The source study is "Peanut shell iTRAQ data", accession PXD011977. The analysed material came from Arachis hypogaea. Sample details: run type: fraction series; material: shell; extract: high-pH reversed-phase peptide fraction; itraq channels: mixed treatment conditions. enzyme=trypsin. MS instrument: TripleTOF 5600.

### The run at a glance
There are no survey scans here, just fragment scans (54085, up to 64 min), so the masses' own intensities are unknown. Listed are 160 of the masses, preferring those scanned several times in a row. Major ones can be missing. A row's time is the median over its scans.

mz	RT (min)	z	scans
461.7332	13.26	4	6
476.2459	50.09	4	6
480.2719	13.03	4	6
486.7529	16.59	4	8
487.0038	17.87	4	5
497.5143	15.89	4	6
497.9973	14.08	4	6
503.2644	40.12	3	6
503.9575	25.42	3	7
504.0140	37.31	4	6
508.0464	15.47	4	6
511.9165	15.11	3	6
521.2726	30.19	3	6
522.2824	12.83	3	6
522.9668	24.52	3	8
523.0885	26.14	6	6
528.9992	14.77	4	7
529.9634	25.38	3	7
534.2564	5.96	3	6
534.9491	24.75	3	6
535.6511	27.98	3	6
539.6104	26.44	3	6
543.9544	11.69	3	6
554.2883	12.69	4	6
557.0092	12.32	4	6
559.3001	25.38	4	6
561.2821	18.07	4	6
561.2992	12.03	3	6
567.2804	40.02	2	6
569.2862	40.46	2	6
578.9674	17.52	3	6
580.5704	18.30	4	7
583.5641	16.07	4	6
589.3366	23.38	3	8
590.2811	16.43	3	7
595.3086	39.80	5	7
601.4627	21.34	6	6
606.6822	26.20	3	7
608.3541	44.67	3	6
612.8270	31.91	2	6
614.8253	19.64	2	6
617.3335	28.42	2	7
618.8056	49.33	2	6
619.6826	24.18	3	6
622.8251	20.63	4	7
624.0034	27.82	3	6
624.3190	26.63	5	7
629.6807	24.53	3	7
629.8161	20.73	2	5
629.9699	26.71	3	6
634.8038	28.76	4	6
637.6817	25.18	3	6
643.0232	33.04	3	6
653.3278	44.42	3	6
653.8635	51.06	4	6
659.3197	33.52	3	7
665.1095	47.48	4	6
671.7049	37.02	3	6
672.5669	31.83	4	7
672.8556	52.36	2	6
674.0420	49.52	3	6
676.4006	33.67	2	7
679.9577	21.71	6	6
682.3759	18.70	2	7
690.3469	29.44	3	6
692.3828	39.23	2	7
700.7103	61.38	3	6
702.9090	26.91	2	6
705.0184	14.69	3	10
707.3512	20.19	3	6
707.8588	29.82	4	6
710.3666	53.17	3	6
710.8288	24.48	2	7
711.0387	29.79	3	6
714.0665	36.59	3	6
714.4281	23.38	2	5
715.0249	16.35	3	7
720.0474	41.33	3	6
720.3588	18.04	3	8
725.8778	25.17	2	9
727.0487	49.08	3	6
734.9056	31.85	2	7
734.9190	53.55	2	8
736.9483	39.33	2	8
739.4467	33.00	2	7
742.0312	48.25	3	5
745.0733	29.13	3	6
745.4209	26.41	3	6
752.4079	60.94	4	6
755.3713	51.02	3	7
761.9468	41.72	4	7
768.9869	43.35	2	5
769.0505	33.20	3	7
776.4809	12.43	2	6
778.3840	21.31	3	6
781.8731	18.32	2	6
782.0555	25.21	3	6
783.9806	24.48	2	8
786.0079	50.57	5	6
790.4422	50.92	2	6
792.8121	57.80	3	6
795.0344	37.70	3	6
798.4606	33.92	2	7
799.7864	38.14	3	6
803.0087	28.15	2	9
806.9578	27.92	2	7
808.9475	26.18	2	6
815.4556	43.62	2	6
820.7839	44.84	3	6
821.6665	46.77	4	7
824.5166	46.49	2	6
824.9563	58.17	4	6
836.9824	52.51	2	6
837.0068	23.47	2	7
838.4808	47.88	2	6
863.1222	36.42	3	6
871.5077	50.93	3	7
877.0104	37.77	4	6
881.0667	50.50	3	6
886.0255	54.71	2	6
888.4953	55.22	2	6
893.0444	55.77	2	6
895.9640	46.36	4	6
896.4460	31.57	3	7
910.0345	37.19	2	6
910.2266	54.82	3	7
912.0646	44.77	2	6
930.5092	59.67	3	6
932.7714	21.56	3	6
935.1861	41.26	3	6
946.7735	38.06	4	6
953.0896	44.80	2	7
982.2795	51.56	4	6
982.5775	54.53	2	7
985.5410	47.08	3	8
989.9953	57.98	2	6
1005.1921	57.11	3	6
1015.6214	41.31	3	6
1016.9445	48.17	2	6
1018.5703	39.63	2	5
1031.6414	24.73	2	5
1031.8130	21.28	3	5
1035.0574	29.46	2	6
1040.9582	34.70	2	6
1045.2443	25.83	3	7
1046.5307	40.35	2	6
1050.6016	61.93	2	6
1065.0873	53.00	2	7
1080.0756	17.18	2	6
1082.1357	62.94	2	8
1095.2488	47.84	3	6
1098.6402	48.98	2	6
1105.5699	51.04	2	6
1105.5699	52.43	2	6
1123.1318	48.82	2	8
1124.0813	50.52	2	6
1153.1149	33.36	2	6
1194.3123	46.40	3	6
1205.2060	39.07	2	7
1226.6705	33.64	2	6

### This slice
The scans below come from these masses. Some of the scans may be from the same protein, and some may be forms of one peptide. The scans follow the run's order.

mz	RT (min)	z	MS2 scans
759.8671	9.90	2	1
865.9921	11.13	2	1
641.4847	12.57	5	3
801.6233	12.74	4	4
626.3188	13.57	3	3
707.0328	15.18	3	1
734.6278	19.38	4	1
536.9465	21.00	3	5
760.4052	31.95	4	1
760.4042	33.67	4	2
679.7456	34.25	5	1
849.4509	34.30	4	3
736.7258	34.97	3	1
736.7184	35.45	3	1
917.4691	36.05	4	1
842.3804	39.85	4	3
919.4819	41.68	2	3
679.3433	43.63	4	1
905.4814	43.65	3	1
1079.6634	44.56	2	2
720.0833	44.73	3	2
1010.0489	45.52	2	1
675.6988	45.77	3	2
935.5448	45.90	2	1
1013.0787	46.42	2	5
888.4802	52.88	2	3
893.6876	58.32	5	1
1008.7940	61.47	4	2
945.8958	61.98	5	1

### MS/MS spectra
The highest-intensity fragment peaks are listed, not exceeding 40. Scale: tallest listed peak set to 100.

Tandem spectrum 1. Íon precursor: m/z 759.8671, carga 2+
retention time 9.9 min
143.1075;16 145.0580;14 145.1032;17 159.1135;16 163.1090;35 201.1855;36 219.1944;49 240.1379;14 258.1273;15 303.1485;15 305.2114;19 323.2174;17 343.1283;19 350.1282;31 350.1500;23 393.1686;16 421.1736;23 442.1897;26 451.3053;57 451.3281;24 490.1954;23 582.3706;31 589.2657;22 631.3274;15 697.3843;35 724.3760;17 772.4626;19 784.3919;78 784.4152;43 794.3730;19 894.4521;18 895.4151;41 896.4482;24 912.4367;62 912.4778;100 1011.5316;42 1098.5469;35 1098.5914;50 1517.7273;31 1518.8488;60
Peak identities:
- 697.3843: y3
- 784.4152: y4
- 912.4778: y5
- 1011.5316: y6
- 1098.5914: y7
- 350.1282: b3
- 421.1736: b4
- 894.4521: y5-H2O
- 490.1954: b5-H2O
- 589.2657: b6-H2O
- 305.2114: tag ion
Peptide: FSDASVQSDMK[+304.2054] 0.99
Source protein: Heat shock cognate 70 kDa protein (Ahy_B03g068396, A0A445A9Y6)

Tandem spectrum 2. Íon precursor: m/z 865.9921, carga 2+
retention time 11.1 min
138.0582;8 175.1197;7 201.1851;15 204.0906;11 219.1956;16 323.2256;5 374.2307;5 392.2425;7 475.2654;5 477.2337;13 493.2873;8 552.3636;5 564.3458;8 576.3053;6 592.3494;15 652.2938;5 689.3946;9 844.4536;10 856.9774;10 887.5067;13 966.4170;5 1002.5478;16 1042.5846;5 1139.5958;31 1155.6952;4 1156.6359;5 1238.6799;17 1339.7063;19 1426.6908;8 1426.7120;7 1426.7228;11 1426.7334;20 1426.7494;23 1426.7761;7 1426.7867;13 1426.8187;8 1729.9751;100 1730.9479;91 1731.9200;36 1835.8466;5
Peak identities:
- 175.1197: y1
- 477.2337: y5
- 576.3053: y6
- 689.3946: y7
- 887.5067: y9
- 1002.5478: y10
- 1139.5958: y11
- 1238.6799: y12
- 1339.7063: y13
- 392.2425: b1
- 493.2873: b2
- 592.3494: b3
- 844.4536: b5
- 1042.5846: b7
- 856.9774: p-H2O++
- 1730.9479: p
Peptide: [+304.2054]-STVHDVVLVGGSTR 0.99
Source protein: a variant or close relative of Heat shock cognate 70 kDa protein (Ahy_B03g068396, A0A445A9Y6)

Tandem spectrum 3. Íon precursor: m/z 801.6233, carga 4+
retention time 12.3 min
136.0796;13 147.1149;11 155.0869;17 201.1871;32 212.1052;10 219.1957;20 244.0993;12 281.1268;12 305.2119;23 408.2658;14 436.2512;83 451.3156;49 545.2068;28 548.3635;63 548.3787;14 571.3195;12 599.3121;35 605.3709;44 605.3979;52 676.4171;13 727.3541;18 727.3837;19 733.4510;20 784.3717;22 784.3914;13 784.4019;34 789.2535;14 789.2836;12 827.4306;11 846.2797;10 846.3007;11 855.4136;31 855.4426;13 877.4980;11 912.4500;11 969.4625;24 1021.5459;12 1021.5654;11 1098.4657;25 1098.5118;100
Peak identities:
- 451.3156: y1
- 548.3635: y2
- 605.3979: y3
- 676.4171: y4
- 733.4510: y5
- 877.4980: y7
- 1021.5654: y9
- 436.2512: b1
- 599.3121: b2
- 727.3837: b3
- 784.3914: b4
- 855.4426: b5
- 912.4500: b6
- 969.4625: b7
- 1098.5118: b8
- 408.2658: a1
- 571.3195: a2
- 827.4306: a5
- 305.2119: tag ion
Peptide: [+304.2054]-MYQGAGGEPGGSMDEDGPAAGSGSGAGPK[+304.2054] 0.99
Source protein: Heat shock cognate 70 kDa protein (Ahy_B03g068396, A0A445A9Y6)

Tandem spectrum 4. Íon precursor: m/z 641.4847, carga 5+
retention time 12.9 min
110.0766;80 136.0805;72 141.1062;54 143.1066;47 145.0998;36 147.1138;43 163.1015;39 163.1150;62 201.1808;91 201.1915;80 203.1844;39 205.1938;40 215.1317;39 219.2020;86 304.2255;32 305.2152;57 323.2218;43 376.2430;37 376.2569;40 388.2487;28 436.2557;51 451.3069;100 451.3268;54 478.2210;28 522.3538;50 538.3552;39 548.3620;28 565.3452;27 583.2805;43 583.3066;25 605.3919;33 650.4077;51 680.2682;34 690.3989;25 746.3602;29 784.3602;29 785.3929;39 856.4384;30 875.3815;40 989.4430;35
Same neutral mass as scan 3, in a different charge state. Shared peaks include scan 3's b1, y1, y2 and y3.
Peak identities:
- 451.3268: y1
- 548.3620: y2
- 605.3919: y3
- 436.2557: b1
- 305.2152: tag ion
Peptide: [+304.2054]-MYQGAGGEPGGSMDEDGPAAGSGSGAGPK[+304.2054] 0.60
Source protein: Heat shock cognate 70 kDa protein (Ahy_B03g068396, A0A445A9Y6), if the peptide is right

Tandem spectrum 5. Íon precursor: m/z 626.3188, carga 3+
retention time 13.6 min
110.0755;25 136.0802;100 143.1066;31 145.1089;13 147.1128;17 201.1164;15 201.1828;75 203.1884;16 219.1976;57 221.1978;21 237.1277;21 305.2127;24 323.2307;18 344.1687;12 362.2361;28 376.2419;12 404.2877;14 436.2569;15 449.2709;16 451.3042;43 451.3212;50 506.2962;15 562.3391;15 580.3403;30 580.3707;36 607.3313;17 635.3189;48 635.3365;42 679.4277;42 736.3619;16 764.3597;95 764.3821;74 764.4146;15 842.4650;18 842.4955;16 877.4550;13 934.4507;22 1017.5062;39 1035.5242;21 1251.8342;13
Peak identities: none
Peptide: unknown

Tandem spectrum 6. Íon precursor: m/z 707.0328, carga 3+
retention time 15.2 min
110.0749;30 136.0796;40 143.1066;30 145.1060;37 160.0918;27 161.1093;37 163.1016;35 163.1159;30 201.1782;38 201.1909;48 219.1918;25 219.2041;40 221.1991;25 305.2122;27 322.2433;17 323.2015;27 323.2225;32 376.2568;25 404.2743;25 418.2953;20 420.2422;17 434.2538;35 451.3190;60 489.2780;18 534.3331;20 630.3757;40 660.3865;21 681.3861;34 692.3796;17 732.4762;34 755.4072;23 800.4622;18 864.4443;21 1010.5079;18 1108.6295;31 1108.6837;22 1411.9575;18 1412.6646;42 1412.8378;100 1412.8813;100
Peak identities: none
Peptide: unassigned

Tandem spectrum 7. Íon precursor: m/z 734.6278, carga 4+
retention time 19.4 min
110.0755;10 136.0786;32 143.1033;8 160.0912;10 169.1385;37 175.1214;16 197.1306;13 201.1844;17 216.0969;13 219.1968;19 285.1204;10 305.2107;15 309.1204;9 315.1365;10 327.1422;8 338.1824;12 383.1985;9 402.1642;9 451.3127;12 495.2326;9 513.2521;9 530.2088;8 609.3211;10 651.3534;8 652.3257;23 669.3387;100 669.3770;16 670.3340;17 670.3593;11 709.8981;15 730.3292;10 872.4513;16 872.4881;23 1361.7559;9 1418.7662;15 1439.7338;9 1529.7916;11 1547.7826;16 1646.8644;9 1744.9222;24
Peak identities:
- 175.1214: y1
- 338.1824: y2
- 669.3387: y5
- 1361.7559: y8
- 1418.7662: y9
- 709.8981: y9++
- 1646.8644: y11
- 872.4881: y12++
- 730.3292: b7
- 652.3257: y5-NH3
- 1529.7916: y10-H2O
- 216.0969: internal SQ
- 495.2326: internal PPHY
- 136.0786: immonium Y
- 305.2107: tag ion
Peptide: LSQSQADYISVPVEGPYK[+304.2054]PPHYR 0.90
Source protein: Adenosylhomocysteinase (Ahy_B03g061767, A0A444ZRU7)

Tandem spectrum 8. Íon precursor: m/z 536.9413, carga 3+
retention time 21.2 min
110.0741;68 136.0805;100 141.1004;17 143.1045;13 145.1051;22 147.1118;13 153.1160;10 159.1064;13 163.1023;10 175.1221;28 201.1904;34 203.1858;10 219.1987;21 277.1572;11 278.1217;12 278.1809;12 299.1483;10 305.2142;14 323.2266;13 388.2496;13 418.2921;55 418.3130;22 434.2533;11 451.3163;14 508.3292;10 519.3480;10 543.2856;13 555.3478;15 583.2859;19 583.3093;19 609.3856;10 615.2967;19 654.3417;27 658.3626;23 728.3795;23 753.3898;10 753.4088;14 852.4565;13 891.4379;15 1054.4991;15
Peak identities:
- 175.1221: y1
- 615.2967: y4
- 728.3795: y5
- 891.4379: y6
- 1054.4991: y7
- 418.2921: b1
- 555.3478: b2
- 278.1809: b2++
- 110.0741: immonium H
- 305.2142: tag ion
Peptide: [+304.2054]-LHYYLYNYR 0.99
Source protein: Glycylpeptide N-tetradecanoyltransferase (Ahy_A09g046049, A0A445BNR8)

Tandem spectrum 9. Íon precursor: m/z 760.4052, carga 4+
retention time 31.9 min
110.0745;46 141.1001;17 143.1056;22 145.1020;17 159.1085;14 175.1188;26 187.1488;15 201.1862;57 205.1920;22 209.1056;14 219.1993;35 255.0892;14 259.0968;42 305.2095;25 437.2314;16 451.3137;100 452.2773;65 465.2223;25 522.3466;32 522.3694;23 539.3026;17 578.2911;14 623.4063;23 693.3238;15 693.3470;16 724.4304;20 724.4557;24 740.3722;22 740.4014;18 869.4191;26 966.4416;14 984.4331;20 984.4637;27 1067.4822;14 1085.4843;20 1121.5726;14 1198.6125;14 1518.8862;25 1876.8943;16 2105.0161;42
Peak identities:
- 451.3137: y1
- 522.3466: y2
- 623.4063: y3
- 724.4557: y4
- 452.2773: b1
- 539.3026: b2
- 740.4014: b4
- 869.4191: b5
- 984.4637: b6
- 1085.4843: b7
- 1198.6125: b8
- 1876.8943: b15
- 2105.0161: b17
- 966.4416: b6-H2O
- 1067.4822: b7-H2O
- 305.2095: tag ion
Peptide: [+304.2054]-FSSNEN[+0.9840]TLTLGAQHALDPLTTAK[+304.2054] 0.98
Source protein: Uncharacterized protein (Ahy_A04g017726, A0A444ZQ84)

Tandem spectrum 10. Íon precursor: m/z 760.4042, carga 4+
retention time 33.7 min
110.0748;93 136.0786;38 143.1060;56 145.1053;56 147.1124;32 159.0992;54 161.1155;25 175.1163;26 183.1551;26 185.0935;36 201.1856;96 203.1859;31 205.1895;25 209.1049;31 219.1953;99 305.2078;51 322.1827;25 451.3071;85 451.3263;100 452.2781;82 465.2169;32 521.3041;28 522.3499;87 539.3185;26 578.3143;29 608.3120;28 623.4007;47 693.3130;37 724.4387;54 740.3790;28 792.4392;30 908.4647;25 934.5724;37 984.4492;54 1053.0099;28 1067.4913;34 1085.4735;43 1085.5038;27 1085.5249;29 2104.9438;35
The same precursor as scan 9, but 2 min later. Recurring here: scan 9's b1, b6, b7, y2, y3 and y4.
Peak identities:
- 451.3263: y1
- 522.3499: y2
- 623.4007: y3
- 724.4387: y4
- 934.5724: y6
- 452.2781: b1
- 539.3185: b2
- 740.3790: b4
- 984.4492: b6
- 1085.5038: b7
- 1053.0099: b17++
- 521.3041: b2-H2O
- 1067.4913: b7-H2O
- 322.1827: internal HAL
- 305.2078: tag ion
Peptide: [+304.2054]-FSSNEN[+0.9840]TLTLGAQHALDPLTTAK[+304.2054] 0.85
Source protein: Uncharacterized protein (Ahy_A04g017726, A0A444ZQ84)

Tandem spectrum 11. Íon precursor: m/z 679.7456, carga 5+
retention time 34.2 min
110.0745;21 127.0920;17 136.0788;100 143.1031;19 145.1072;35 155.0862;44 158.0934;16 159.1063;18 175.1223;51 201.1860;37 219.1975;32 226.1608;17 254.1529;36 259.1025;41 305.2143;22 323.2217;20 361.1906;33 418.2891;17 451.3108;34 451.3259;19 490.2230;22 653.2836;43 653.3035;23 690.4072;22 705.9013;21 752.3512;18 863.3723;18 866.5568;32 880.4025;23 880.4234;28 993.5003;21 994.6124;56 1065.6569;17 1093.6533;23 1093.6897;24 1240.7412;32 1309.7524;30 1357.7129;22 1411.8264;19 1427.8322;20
Peak identities:
- 175.1223: y1
- 490.2230: y4
- 653.2836: y5
- 752.3512: y6
- 880.4234: y7
- 993.5003: y8
- 866.5568: b2
- 994.6124: b3
- 1093.6897: b4
- 1240.7412: b5
- 158.0934: y1-NH3
- 863.3723: y7-NH3
- 1309.7524: b6-H2O
- 1411.8264: b7-NH3
- 705.9013: b7-H2O++
- 305.2143: tag ion
Peptide: [+304.2054]-K[+304.2054]EQVFSTYSDNQPGVLIQVYEGER 0.90
Source protein: Heat shock cognate 70 kDa protein (Ahy_B03g068396, A0A445A9Y6)

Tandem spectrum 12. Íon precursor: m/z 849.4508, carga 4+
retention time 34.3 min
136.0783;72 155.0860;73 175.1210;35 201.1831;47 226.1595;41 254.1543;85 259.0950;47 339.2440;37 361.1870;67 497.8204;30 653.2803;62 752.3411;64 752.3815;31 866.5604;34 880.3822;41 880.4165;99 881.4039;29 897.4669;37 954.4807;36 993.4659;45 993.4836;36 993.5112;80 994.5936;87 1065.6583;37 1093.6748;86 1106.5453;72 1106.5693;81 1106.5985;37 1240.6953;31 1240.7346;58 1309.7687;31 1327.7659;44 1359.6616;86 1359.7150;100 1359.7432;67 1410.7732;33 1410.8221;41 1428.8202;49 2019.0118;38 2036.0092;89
Same neutral mass as scan 11, at another charge and at about the same time. Shared peaks include scan 11's b2, b4, b5, y1, y5, y7 and y8.
Peak identities:
- 175.1210: y1
- 361.1870: y3
- 653.2803: y5
- 880.4165: y7
- 993.5112: y8
- 1106.5985: y9
- 1359.7150: y12
- 866.5604: b2
- 497.8204: b3++
- 1093.6748: b4
- 1240.7346: b5
- 1327.7659: b6
- 1428.8202: b7
- 897.4669: b10++
- 1309.7687: b6-H2O
- 1410.8221: b7-H2O
- 2019.0118: b12-NH3
- 136.0783: immonium Y
Peptide: [+304.2054]-K[+304.2054]EQVFSTYSDNQPGVLIQVYEGER 0.99
Source protein: Heat shock cognate 70 kDa protein (Ahy_B03g068396, A0A445A9Y6)

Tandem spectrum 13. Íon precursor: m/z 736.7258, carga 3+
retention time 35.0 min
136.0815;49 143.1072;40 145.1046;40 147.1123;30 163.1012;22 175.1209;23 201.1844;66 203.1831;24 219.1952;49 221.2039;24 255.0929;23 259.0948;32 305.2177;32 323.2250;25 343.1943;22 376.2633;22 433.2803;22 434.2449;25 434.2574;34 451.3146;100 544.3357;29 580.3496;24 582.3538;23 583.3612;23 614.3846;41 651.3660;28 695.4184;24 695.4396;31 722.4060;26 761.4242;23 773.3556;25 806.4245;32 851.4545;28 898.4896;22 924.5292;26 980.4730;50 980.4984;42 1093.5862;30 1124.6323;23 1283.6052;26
Peak identities:
- 451.3146: y1
- 582.3538: y2
- 695.4396: y3
- 580.3496: b2
- 651.3660: b3
- 722.4060: b4
- 851.4545: b5
- 980.4984: b6
- 1093.5862: b7
- 924.5292: y5-NH3
- 806.4245: y12-NH3++
Peptide: [+304.2054]-QFAAEEISSM[+15.9949]VLMK[+304.2054] 0.99
Source protein: a variant or close relative of Heat shock cognate 70 kDa protein (Ahy_B03g068396, A0A445A9Y6)

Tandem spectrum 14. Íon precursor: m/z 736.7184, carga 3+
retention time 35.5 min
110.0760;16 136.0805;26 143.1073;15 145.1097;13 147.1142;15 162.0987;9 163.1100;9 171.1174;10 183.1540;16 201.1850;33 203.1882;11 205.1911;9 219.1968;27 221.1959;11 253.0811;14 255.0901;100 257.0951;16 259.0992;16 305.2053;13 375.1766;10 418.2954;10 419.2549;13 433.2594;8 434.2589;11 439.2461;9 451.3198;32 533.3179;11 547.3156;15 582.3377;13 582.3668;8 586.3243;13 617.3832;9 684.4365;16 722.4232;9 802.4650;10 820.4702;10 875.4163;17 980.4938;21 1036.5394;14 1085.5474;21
Same precursor as scan 13 and at about the same time. Recurring here: scan 13's b4, b6, y1 and y2.
Peak identities:
- 451.3198: y1
- 582.3668: y2
- 722.4232: b4
- 980.4938: b6
Peptide: [+304.2054]-QFAAEEISSM[+15.9949]VLMK[+304.2054] 0.80 or [+304.2054]-QFAAEEISSMVLM[+15.9949]K[+304.2054] 0.05
The fragments leave the site open.
Source protein: a variant or close relative of Heat shock cognate 70 kDa protein (Ahy_B03g068396, A0A445A9Y6)

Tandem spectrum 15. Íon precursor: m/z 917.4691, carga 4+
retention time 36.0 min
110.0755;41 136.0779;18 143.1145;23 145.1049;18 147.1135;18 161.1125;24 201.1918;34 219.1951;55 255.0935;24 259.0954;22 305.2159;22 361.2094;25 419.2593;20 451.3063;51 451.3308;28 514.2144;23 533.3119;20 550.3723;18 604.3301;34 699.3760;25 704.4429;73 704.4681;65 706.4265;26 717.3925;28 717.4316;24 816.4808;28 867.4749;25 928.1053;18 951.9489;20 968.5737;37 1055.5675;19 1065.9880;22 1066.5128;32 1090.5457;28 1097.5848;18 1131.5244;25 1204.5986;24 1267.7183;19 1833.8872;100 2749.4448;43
Peak identities:
- 704.4681: y4
- 968.5737: y6
- 1267.7183: y9
- 419.2593: b1
- 604.3301: b3
- 717.4316: b4
- 816.4808: b5
- 1090.5457: b7
- 699.3760: b10++
- 951.9489: b14++
- 1131.5244: b17++
- 136.0779: immonium Y
Peptide: [+304.2054]-NNAIVC[+57.0215]NIGHFDNEIDMHGLETYPGVK[+304.2054] isolated at M+1 0.85
Source protein: Adenosylhomocysteinase (Ahy_B03g061767, A0A444ZRU7)

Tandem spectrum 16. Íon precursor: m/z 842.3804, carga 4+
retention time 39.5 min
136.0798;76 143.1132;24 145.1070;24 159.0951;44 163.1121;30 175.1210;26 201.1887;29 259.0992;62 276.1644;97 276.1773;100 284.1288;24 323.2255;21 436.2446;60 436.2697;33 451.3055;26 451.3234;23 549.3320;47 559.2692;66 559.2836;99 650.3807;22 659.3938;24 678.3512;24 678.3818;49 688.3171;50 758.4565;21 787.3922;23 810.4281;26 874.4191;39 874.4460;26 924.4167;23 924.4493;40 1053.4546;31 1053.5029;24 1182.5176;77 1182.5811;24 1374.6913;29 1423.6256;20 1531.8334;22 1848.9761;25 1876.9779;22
Peak identities:
- 175.1210: y1
- 276.1644: y2
- 559.2836: y5
- 688.3171: y6
- 787.3922: y7
- 874.4191: y8
- 1423.6256: y13
- 436.2446: b1
- 549.3320: b2
- 678.3818: b3
- 924.4493: b5
- 1053.5029: b6
- 1182.5176: b7
- 650.3807: a3
Peptide: [+304.2054]-MLEMDEEYQGNVEATGEDFSVEPADTR 0.99
Source protein: Large ribosomal subunit protein uL18 C-terminal eukaryotes domain-containing protein (Ahy_B02g057460, A0A445ACF8)

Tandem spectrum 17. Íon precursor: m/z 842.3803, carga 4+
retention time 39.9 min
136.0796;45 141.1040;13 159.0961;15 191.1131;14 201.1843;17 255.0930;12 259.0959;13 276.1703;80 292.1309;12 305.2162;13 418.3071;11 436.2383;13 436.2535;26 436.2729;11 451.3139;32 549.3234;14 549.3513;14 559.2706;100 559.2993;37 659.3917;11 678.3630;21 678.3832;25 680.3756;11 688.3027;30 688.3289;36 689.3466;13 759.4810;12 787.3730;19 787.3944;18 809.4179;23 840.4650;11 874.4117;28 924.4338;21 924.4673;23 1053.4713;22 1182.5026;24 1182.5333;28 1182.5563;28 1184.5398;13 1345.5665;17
The same precursor as scan 16 and at about the same time. Recurring here: scan 16's b1, b3, b5, b7, y2, y6, y7 and y8.
Peak identities:
- 276.1703: y2
- 688.3289: y6
- 787.3944: y7
- 874.4117: y8
- 436.2535: b1
- 678.3832: b3
- 809.4179: b4
- 924.4338: b5
- 1053.4713: b6
- 1182.5333: b7
Peptide: [+304.2054]-MLEMDEEYQGNVEATGEDFSVEPADTR 0.90
Source protein: Large ribosomal subunit protein uL18 C-terminal eukaryotes domain-containing protein (Ahy_B02g057460, A0A445ACF8)

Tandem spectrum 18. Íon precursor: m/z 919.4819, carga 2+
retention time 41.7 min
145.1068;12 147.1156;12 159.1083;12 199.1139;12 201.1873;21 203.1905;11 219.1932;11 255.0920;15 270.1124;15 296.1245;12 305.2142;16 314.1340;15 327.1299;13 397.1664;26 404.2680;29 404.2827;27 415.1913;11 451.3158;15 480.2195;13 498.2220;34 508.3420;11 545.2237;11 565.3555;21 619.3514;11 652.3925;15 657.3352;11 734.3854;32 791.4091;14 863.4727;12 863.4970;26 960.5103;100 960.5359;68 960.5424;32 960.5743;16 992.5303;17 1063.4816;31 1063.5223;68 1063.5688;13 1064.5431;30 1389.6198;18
Peak identities: none
Peptide: unassigned

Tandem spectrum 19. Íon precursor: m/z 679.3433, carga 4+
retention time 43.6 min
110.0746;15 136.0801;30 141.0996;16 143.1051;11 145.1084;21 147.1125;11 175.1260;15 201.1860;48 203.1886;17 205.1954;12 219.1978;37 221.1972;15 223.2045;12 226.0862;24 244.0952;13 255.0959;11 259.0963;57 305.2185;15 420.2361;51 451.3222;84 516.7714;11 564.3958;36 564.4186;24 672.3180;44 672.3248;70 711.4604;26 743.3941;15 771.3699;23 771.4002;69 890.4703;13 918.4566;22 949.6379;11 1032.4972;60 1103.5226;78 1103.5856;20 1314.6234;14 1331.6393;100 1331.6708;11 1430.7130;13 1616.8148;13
Peak identities:
- 451.3222: y1
- 564.3958: y2
- 711.4604: y3
- 420.2361: b1
- 672.3248: b3
- 771.4002: b4
- 918.4566: b5
- 1032.4972: b6
- 1103.5226: b7
- 1331.6393: b9
- 1430.7130: b10
- 890.4703: y13-NH3++
- 1314.6234: b9-NH3
- 743.3941: a4
Peptide: [+304.2054]-DHDVFNALDVMQNEAFLK[+304.2054] 0.99
Source protein: a variant or close relative of Glycylpeptide N-tetradecanoyltransferase (Ahy_A09g046049, A0A445BNR8)

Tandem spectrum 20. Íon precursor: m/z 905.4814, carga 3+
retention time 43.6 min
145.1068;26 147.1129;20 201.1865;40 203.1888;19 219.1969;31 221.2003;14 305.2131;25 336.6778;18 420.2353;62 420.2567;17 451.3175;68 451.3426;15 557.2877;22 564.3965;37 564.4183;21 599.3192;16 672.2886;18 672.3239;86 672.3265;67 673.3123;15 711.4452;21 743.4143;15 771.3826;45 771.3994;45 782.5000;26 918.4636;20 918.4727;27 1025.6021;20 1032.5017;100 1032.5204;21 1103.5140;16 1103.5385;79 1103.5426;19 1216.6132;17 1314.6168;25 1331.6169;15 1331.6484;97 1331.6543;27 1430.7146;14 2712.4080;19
The same neutral mass as scan 19, at another charge and at about the same time. Recurring here: scan 19's b4, b5, b6, b7, b9, b10, y1 and y2.
Peak identities:
- 451.3175: y1
- 564.3965: y2
- 782.5000: y4
- 1025.6021: y6
- 420.2353: b1
- 557.2877: b2
- 672.3265: b3
- 771.3994: b4
- 918.4636: b5
- 1032.5017: b6
- 1103.5426: b7
- 1216.6132: b8
- 1331.6543: b9
- 1430.7146: b10
- 1314.6168: b9-NH3
- 305.2131: tag ion
Peptide: [+304.2054]-DHDVFNALDVMQNEAFLK[+304.2054] 0.99
Source protein: a variant or close relative of Glycylpeptide N-tetradecanoyltransferase (Ahy_A09g046049, A0A445BNR8)

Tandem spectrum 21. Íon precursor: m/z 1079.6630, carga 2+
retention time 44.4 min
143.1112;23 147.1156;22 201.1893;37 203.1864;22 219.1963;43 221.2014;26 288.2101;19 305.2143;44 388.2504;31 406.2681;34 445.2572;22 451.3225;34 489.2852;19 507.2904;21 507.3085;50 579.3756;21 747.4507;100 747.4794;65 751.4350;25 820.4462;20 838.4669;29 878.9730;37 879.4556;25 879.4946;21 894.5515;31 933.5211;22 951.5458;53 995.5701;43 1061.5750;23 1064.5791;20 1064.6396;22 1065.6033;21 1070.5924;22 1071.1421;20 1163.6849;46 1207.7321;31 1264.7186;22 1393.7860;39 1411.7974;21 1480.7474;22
Peak identities:
- 451.3225: y1
- 579.3756: y3
- 747.4794: y5
- 894.5515: y6
- 995.5701: y7
- 1207.7321: y9
- 406.2681: b1
- 507.3085: b2
- 751.4350: b4
- 838.4669: b5
- 951.5458: b6
- 1064.6396: b7
- 1163.6849: b8
- 1411.7974: b10
- 489.2852: y7-H2O++
- 820.4462: b5-H2O
- 933.5211: b6-H2O
- 1393.7860: b10-H2O
- 1071.1421: p-NH3++
- 305.2143: tag ion
Peptide: [+304.2054]-TTPFSLIVTFPAGAK[+304.2054] 0.99
Source protein: alpha-D-xyloside xylohydrolase (DS421_19g671600, A0A6B9VD99)

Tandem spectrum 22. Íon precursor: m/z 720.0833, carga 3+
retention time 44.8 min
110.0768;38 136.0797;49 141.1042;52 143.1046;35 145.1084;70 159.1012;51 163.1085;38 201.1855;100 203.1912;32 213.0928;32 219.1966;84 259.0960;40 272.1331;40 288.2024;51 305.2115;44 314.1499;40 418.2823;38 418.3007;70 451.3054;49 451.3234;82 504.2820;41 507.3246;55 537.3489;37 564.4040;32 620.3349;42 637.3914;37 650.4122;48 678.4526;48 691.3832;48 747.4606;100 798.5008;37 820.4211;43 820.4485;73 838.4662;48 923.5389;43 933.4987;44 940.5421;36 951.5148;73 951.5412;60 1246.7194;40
Same neutral mass as scan 21, at another charge and at about the same time. Recurring here: scan 21's b5, b6 and y1.
Peak identities:
- 451.3234: y1
- 650.4122: y4
- 747.4606: y5
- 838.4662: b5
- 951.5412: b6
- 820.4485: b5-H2O
- 1246.7194: b9-H2O
- 305.2115: tag ion
Peptide: [+304.2054]-TTPFSLIVTFPAGAK[+304.2054] 0.90
Source protein: alpha-D-xyloside xylohydrolase (DS421_19g671600, A0A6B9VD99)

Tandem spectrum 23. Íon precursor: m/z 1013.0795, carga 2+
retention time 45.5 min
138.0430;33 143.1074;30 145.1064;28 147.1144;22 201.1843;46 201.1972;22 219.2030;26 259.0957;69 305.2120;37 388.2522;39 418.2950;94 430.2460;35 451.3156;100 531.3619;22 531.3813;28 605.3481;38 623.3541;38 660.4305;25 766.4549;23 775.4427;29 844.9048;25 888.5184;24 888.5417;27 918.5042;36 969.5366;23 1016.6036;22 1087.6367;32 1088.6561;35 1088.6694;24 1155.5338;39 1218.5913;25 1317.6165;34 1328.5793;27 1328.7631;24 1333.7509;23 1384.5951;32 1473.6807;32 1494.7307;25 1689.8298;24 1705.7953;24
Peak identities:
- 451.3156: y1
- 623.3541: y3
- 1494.7307: y10
- 418.2950: b1
- 531.3813: b2
- 660.4305: b3
- 918.5042: b5
- 605.3481: y3-H2O
- 305.2120: tag ion
Peptide: [+304.2054]-LIEEELEELGDK[+304.2054] 0.99
Source protein: THUMP domain-containing protein (Ahy_A05g024750, A0A445D7C4)

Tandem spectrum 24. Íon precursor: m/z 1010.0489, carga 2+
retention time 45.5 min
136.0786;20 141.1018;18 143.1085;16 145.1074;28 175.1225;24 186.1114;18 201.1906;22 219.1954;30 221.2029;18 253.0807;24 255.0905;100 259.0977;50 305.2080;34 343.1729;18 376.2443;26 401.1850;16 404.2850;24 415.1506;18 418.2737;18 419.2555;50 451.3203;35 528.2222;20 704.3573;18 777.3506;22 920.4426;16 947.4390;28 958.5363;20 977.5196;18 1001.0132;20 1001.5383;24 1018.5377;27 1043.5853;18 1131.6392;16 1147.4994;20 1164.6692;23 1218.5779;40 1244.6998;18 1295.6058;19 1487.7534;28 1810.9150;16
Peak identities:
- 1487.7534: y13
- 419.2555: b1
- 977.5196: b6
- 1001.5383: p-NH3++
Peptide: [+304.2054]-NLTTQDLEQLAAELR 0.60
Source protein: 1-deoxy-D-xylulose-5-phosphate synthase (Ahy_B03g062859, A0A444ZVQ2), if the peptide is right

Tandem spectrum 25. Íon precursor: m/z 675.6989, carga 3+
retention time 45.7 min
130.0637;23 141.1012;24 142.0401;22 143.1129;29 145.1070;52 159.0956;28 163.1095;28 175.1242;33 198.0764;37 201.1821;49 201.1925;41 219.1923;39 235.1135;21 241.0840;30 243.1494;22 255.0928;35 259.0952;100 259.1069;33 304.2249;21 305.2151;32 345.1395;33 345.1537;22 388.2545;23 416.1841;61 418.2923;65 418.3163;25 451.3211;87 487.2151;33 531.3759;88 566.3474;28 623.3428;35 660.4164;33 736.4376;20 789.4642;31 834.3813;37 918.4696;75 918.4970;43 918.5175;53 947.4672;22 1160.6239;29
The same neutral mass as scan 23, in a different charge state and at about the same time. Shared peaks include scan 23's b1, b2, b3, b5 and y1.
Peak identities:
- 451.3211: y1
- 566.3474: y2
- 736.4376: y4
- 418.2923: b1
- 531.3759: b2
- 660.4164: b3
- 789.4642: b4
- 918.5175: b5
- 1160.6239: b7
Peptide: [+304.2054]-LIEEELEELGDK[+304.2054] 0.99
Source protein: THUMP domain-containing protein (Ahy_A05g024750, A0A445D7C4)

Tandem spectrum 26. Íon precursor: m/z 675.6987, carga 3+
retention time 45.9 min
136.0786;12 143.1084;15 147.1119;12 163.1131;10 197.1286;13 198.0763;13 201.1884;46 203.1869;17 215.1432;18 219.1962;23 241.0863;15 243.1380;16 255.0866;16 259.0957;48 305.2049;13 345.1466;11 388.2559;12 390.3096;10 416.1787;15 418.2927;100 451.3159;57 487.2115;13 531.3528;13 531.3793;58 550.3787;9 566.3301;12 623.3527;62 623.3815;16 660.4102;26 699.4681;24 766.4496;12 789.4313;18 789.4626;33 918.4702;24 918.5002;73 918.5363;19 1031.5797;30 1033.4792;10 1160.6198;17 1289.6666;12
Same precursor as scan 25 and at about the same time. Recurring here: scan 25's b1, b2, b3, b4, b5, b7 and y1.
Peak identities:
- 451.3159: y1
- 566.3301: y2
- 623.3527: y3
- 418.2927: b1
- 531.3793: b2
- 660.4102: b3
- 789.4626: b4
- 918.5002: b5
- 1031.5797: b6
- 1160.6198: b7
- 1289.6666: b8
Peptide: [+304.2054]-LIEEELEELGDK[+304.2054] 0.99
Source protein: THUMP domain-containing protein (Ahy_A05g024750, A0A445D7C4)

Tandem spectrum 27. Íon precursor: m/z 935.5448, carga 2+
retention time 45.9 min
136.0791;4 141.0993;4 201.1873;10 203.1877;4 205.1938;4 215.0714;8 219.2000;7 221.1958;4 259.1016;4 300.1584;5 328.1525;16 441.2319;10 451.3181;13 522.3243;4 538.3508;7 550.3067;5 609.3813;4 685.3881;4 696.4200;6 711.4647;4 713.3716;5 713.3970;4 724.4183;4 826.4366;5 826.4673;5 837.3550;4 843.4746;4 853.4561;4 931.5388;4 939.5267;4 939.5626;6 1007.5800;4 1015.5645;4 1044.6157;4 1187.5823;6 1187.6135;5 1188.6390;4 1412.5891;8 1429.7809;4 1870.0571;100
Peak identities:
- 451.3181: y1
- 711.4647: y3
- 931.5388: y5
- 696.4200: y9++
- 550.3067: b3
- 713.3716: b4
- 826.4673: b5
- 939.5626: b6
- 522.3243: a3
Peptide: [+304.2054]-SSAYLIGYLFK[+304.2054] 0.99
Source protein: TOG domain-containing protein (Ahy_A06g027591, A0A445CP60)

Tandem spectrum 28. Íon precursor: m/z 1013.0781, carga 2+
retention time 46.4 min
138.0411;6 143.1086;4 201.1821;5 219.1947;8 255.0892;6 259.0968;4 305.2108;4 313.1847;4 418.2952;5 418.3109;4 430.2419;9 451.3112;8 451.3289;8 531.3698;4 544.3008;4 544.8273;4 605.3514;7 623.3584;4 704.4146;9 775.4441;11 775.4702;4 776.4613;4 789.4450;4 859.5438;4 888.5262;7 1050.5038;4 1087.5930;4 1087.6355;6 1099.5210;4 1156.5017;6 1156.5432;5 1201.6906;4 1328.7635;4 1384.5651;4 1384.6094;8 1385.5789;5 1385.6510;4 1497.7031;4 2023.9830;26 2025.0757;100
The same precursor as scan 23. Shared peaks include that scan's b1, y1 and y3.
Peak identities:
- 451.3112: y1
- 623.3584: y3
- 418.2952: b1
- 605.3514: y3-H2O
- 305.2108: tag ion
Peptide: [+304.2054]-LIEEELEELGDK[+304.2054] 0.90
Source protein: THUMP domain-containing protein (Ahy_A05g024750, A0A445D7C4)

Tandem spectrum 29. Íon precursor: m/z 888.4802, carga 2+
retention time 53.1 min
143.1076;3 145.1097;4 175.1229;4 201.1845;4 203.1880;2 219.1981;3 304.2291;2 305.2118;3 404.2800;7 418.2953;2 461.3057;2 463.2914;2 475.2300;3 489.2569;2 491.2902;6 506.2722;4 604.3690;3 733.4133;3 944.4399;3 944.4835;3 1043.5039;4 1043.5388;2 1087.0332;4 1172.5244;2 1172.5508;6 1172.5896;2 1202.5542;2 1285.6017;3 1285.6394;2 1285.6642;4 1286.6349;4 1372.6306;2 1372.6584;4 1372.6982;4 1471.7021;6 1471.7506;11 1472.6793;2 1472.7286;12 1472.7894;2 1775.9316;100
Peak identities:
- 506.2722: y4
- 1043.5388: y9
- 1172.5896: y10
- 1285.6642: y11
- 491.2902: b1
- 604.3690: b2
- 733.4133: b3
- 463.2914: a1
- 1775.9316: p
- 305.2118: tag ion
Peptide: [+304.2054]-WIEVGAFYPFSR 0.65
Source protein: Alpha-xylosidase (Ahy_B05g076405, A0A444Z364), if the peptide is right

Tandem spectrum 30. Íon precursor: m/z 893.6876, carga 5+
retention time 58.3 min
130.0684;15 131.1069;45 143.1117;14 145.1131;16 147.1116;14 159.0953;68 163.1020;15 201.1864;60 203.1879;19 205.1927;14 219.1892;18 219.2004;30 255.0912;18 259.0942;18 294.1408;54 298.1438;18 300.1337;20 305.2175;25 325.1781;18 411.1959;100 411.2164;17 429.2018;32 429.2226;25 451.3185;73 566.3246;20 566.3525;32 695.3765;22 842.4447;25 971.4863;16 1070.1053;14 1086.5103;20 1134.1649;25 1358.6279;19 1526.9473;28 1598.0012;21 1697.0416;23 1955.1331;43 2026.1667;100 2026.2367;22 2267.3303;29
Peak identities:
- 451.3185: y1
- 695.3765: y3
- 842.4447: y4
- 971.4863: y5
- 1086.5103: y6
- 1526.9473: b5
- 1598.0012: b6
- 1697.0416: b7
- 566.3525: b7+++
- 1955.1331: b9
- 2026.1667: b10
- 2267.3303: b12
- 1134.1649: b12++
Peptide: [+304.2054]-K[+304.2054]K[+304.2054]IEDAVEEAIQWLEGNQLAEADEFEDK[+304.2054] 0.90
Source protein: Heat shock cognate 70 kDa protein (Ahy_B03g068396, A0A445A9Y6)

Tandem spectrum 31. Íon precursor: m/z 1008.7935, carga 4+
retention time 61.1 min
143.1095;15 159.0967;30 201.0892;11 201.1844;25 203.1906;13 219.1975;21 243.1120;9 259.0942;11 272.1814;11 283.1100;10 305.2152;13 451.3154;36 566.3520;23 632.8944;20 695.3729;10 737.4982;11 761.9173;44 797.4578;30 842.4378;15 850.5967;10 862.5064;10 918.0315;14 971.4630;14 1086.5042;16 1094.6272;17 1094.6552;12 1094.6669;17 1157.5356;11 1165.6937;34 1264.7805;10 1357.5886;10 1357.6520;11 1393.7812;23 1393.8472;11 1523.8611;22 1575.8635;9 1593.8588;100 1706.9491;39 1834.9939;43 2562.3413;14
Compared with scan 30, the neutral mass is about 432.26 Da lighter. The peaks in common include that scan's y1 and y6. Shifted by that mass, divided by the ion's charge: that scan's b5 to 1094.6669 (b4 here), b7 to 1264.7805 (b6 here), b12++ to 918.0315 (b11++ here).
Peak identities:
- 451.3154: y1
- 566.3520: y2
- 1086.5042: y6
- 1357.6520: y9
- 737.4982: b1
- 850.5967: b2
- 1094.6669: b4
- 1165.6937: b5
- 1264.7805: b6
- 632.8944: b6++
- 761.9173: b8++
- 797.4578: b9++
- 1706.9491: b10
- 918.0315: b11++
- 2562.3413: b17
- 1575.8635: b9-H2O
- 259.0942: internal EE
- 305.2152: tag ion
Peptide: [+304.2054]-K[+304.2054]IEDAVEEAIQWLEGNQLAEADEFEDK[+304.2054] 0.99
Source protein: Heat shock cognate 70 kDa protein (Ahy_B03g068396, A0A445A9Y6)

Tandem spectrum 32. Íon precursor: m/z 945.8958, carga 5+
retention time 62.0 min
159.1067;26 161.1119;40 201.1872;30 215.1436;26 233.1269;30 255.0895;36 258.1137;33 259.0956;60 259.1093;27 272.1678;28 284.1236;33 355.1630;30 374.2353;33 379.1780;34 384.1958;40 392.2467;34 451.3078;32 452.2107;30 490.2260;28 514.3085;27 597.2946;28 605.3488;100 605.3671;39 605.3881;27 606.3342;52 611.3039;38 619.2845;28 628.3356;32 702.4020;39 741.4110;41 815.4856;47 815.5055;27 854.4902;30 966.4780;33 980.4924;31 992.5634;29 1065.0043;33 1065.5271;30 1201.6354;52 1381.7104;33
Peak identities:
- 392.2467: b1
- 605.3488: b3
- 702.4020: b4
- 815.4856: b5
- 1201.6354: b8
Peptide: [+304.2054]-SVNPLEQEAAISSLC[+57.0215]TLM[+15.9949]SIVPADAYTEFEK[+304.2054]HLLNLP 0.55
Source protein: TOG domain-containing protein (Ahy_A06g027591, A0A445CP60), if the peptide is right

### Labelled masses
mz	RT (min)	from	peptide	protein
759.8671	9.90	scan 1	FSDASVQSDMK[+304.2054]	Heat shock cognate 70 kDa protein (A0A445A9Y6)
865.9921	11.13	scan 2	[+304.2054]-STVHDVVLVGGSTR	a variant or close relative of Heat shock cognate 70 kDa protein (A0A445A9Y6)
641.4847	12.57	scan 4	[+304.2054]-MYQGAGGEPGGSMDEDGPAAGSGSGAGPK[+304.2054] (uncertain)	Heat shock cognate 70 kDa protein (A0A445A9Y6), if the peptide is right
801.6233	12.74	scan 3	[+304.2054]-MYQGAGGEPGGSMDEDGPAAGSGSGAGPK[+304.2054]	Heat shock cognate 70 kDa protein (A0A445A9Y6)
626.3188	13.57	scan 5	not assigned	-
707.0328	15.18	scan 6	not assigned	-
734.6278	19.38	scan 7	LSQSQADYISVPVEGPYK[+304.2054]PPHYR	Adenosylhomocysteinase (A0A444ZRU7)
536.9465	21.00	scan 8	[+304.2054]-LHYYLYNYR	Glycylpeptide N-tetradecanoyltransferase (A0A445BNR8)
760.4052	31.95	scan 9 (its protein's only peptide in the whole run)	[+304.2054]-FSSNEN[+0.9840]TLTLGAQHALDPLTTAK[+304.2054]	Uncharacterized protein (A0A444ZQ84) (rests on one peptide)
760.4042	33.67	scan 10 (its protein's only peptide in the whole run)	[+304.2054]-FSSNEN[+0.9840]TLTLGAQHALDPLTTAK[+304.2054]	Uncharacterized protein (A0A444ZQ84) (rests on one peptide)
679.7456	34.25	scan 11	[+304.2054]-K[+304.2054]EQVFSTYSDNQPGVLIQVYEGER	Heat shock cognate 70 kDa protein (A0A445A9Y6)
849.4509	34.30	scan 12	[+304.2054]-K[+304.2054]EQVFSTYSDNQPGVLIQVYEGER	Heat shock cognate 70 kDa protein (A0A445A9Y6)
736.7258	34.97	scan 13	[+304.2054]-QFAAEEISSM[+15.9949]VLMK[+304.2054]	a variant or close relative of Heat shock cognate 70 kDa protein (A0A445A9Y6)
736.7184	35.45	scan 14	[+304.2054]-QFAAEEISSM[+15.9949]VLMK[+304.2054] (site uncertain)	a variant or close relative of Heat shock cognate 70 kDa protein (A0A445A9Y6)
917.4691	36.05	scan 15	[+304.2054]-NNAIVC[+57.0215]NIGHFDNEIDMHGLETYPGVK[+304.2054] isolated at M+1	Adenosylhomocysteinase (A0A444ZRU7)
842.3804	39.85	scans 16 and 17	[+304.2054]-MLEMDEEYQGNVEATGEDFSVEPADTR	Large ribosomal subunit protein uL18 C-terminal eukaryotes domain-containing protein (A0A445ACF8)
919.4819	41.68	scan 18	not assigned	-
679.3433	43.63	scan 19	[+304.2054]-DHDVFNALDVMQNEAFLK[+304.2054]	a variant or close relative of Glycylpeptide N-tetradecanoyltransferase (A0A445BNR8)
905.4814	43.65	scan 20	[+304.2054]-DHDVFNALDVMQNEAFLK[+304.2054]	a variant or close relative of Glycylpeptide N-tetradecanoyltransferase (A0A445BNR8)
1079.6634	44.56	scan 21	[+304.2054]-TTPFSLIVTFPAGAK[+304.2054]	alpha-D-xyloside xylohydrolase (A0A6B9VD99)
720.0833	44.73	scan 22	[+304.2054]-TTPFSLIVTFPAGAK[+304.2054]	alpha-D-xyloside xylohydrolase (A0A6B9VD99)
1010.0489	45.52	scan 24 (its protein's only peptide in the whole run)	[+304.2054]-NLTTQDLEQLAAELR (uncertain)	1-deoxy-D-xylulose-5-phosphate synthase (A0A444ZVQ2), if the peptide is right (rests on one peptide)
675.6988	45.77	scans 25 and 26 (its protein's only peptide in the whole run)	[+304.2054]-LIEEELEELGDK[+304.2054]	THUMP domain-containing protein (A0A445D7C4) (rests on one peptide)
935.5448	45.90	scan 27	[+304.2054]-SSAYLIGYLFK[+304.2054]	TOG domain-containing protein (A0A445CP60)
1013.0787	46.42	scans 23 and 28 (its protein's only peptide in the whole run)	[+304.2054]-LIEEELEELGDK[+304.2054]	THUMP domain-containing protein (A0A445D7C4) (rests on one peptide)
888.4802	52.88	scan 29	[+304.2054]-WIEVGAFYPFSR (uncertain)	Alpha-xylosidase (A0A444Z364), if the peptide is right
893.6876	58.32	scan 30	[+304.2054]-K[+304.2054]K[+304.2054]IEDAVEEAIQWLEGNQLAEADEFEDK[+304.2054]	Heat shock cognate 70 kDa protein (A0A445A9Y6)
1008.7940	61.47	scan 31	[+304.2054]-K[+304.2054]IEDAVEEAIQWLEGNQLAEADEFEDK[+304.2054]	Heat shock cognate 70 kDa protein (A0A445A9Y6)
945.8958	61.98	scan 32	[+304.2054]-SVNPLEQEAAISSLC[+57.0215]TLM[+15.9949]SIVPADAYTEFEK[+304.2054]HLLNLP (uncertain)	TOG domain-containing protein (A0A445CP60), if the peptide is right

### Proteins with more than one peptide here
- Scans 1, 2, 3, 11, 12, 13, 14, 30 and 31: 7 peptides of Heat shock cognate 70 kDa protein (Ahy_B03g068396, A0A445A9Y6) or of its close relatives. Scan 4 may belong here too.
- Scans 7 and 15: 2 peptides of Adenosylhomocysteinase (Ahy_B03g061767, A0A444ZRU7). These scans cover residues 341-367 and 462-484 of its 485 residues.
- Scans 8, 19 and 20: 2 peptides of Glycylpeptide N-tetradecanoyltransferase (Ahy_A09g046049, A0A445BNR8) or of its close relatives.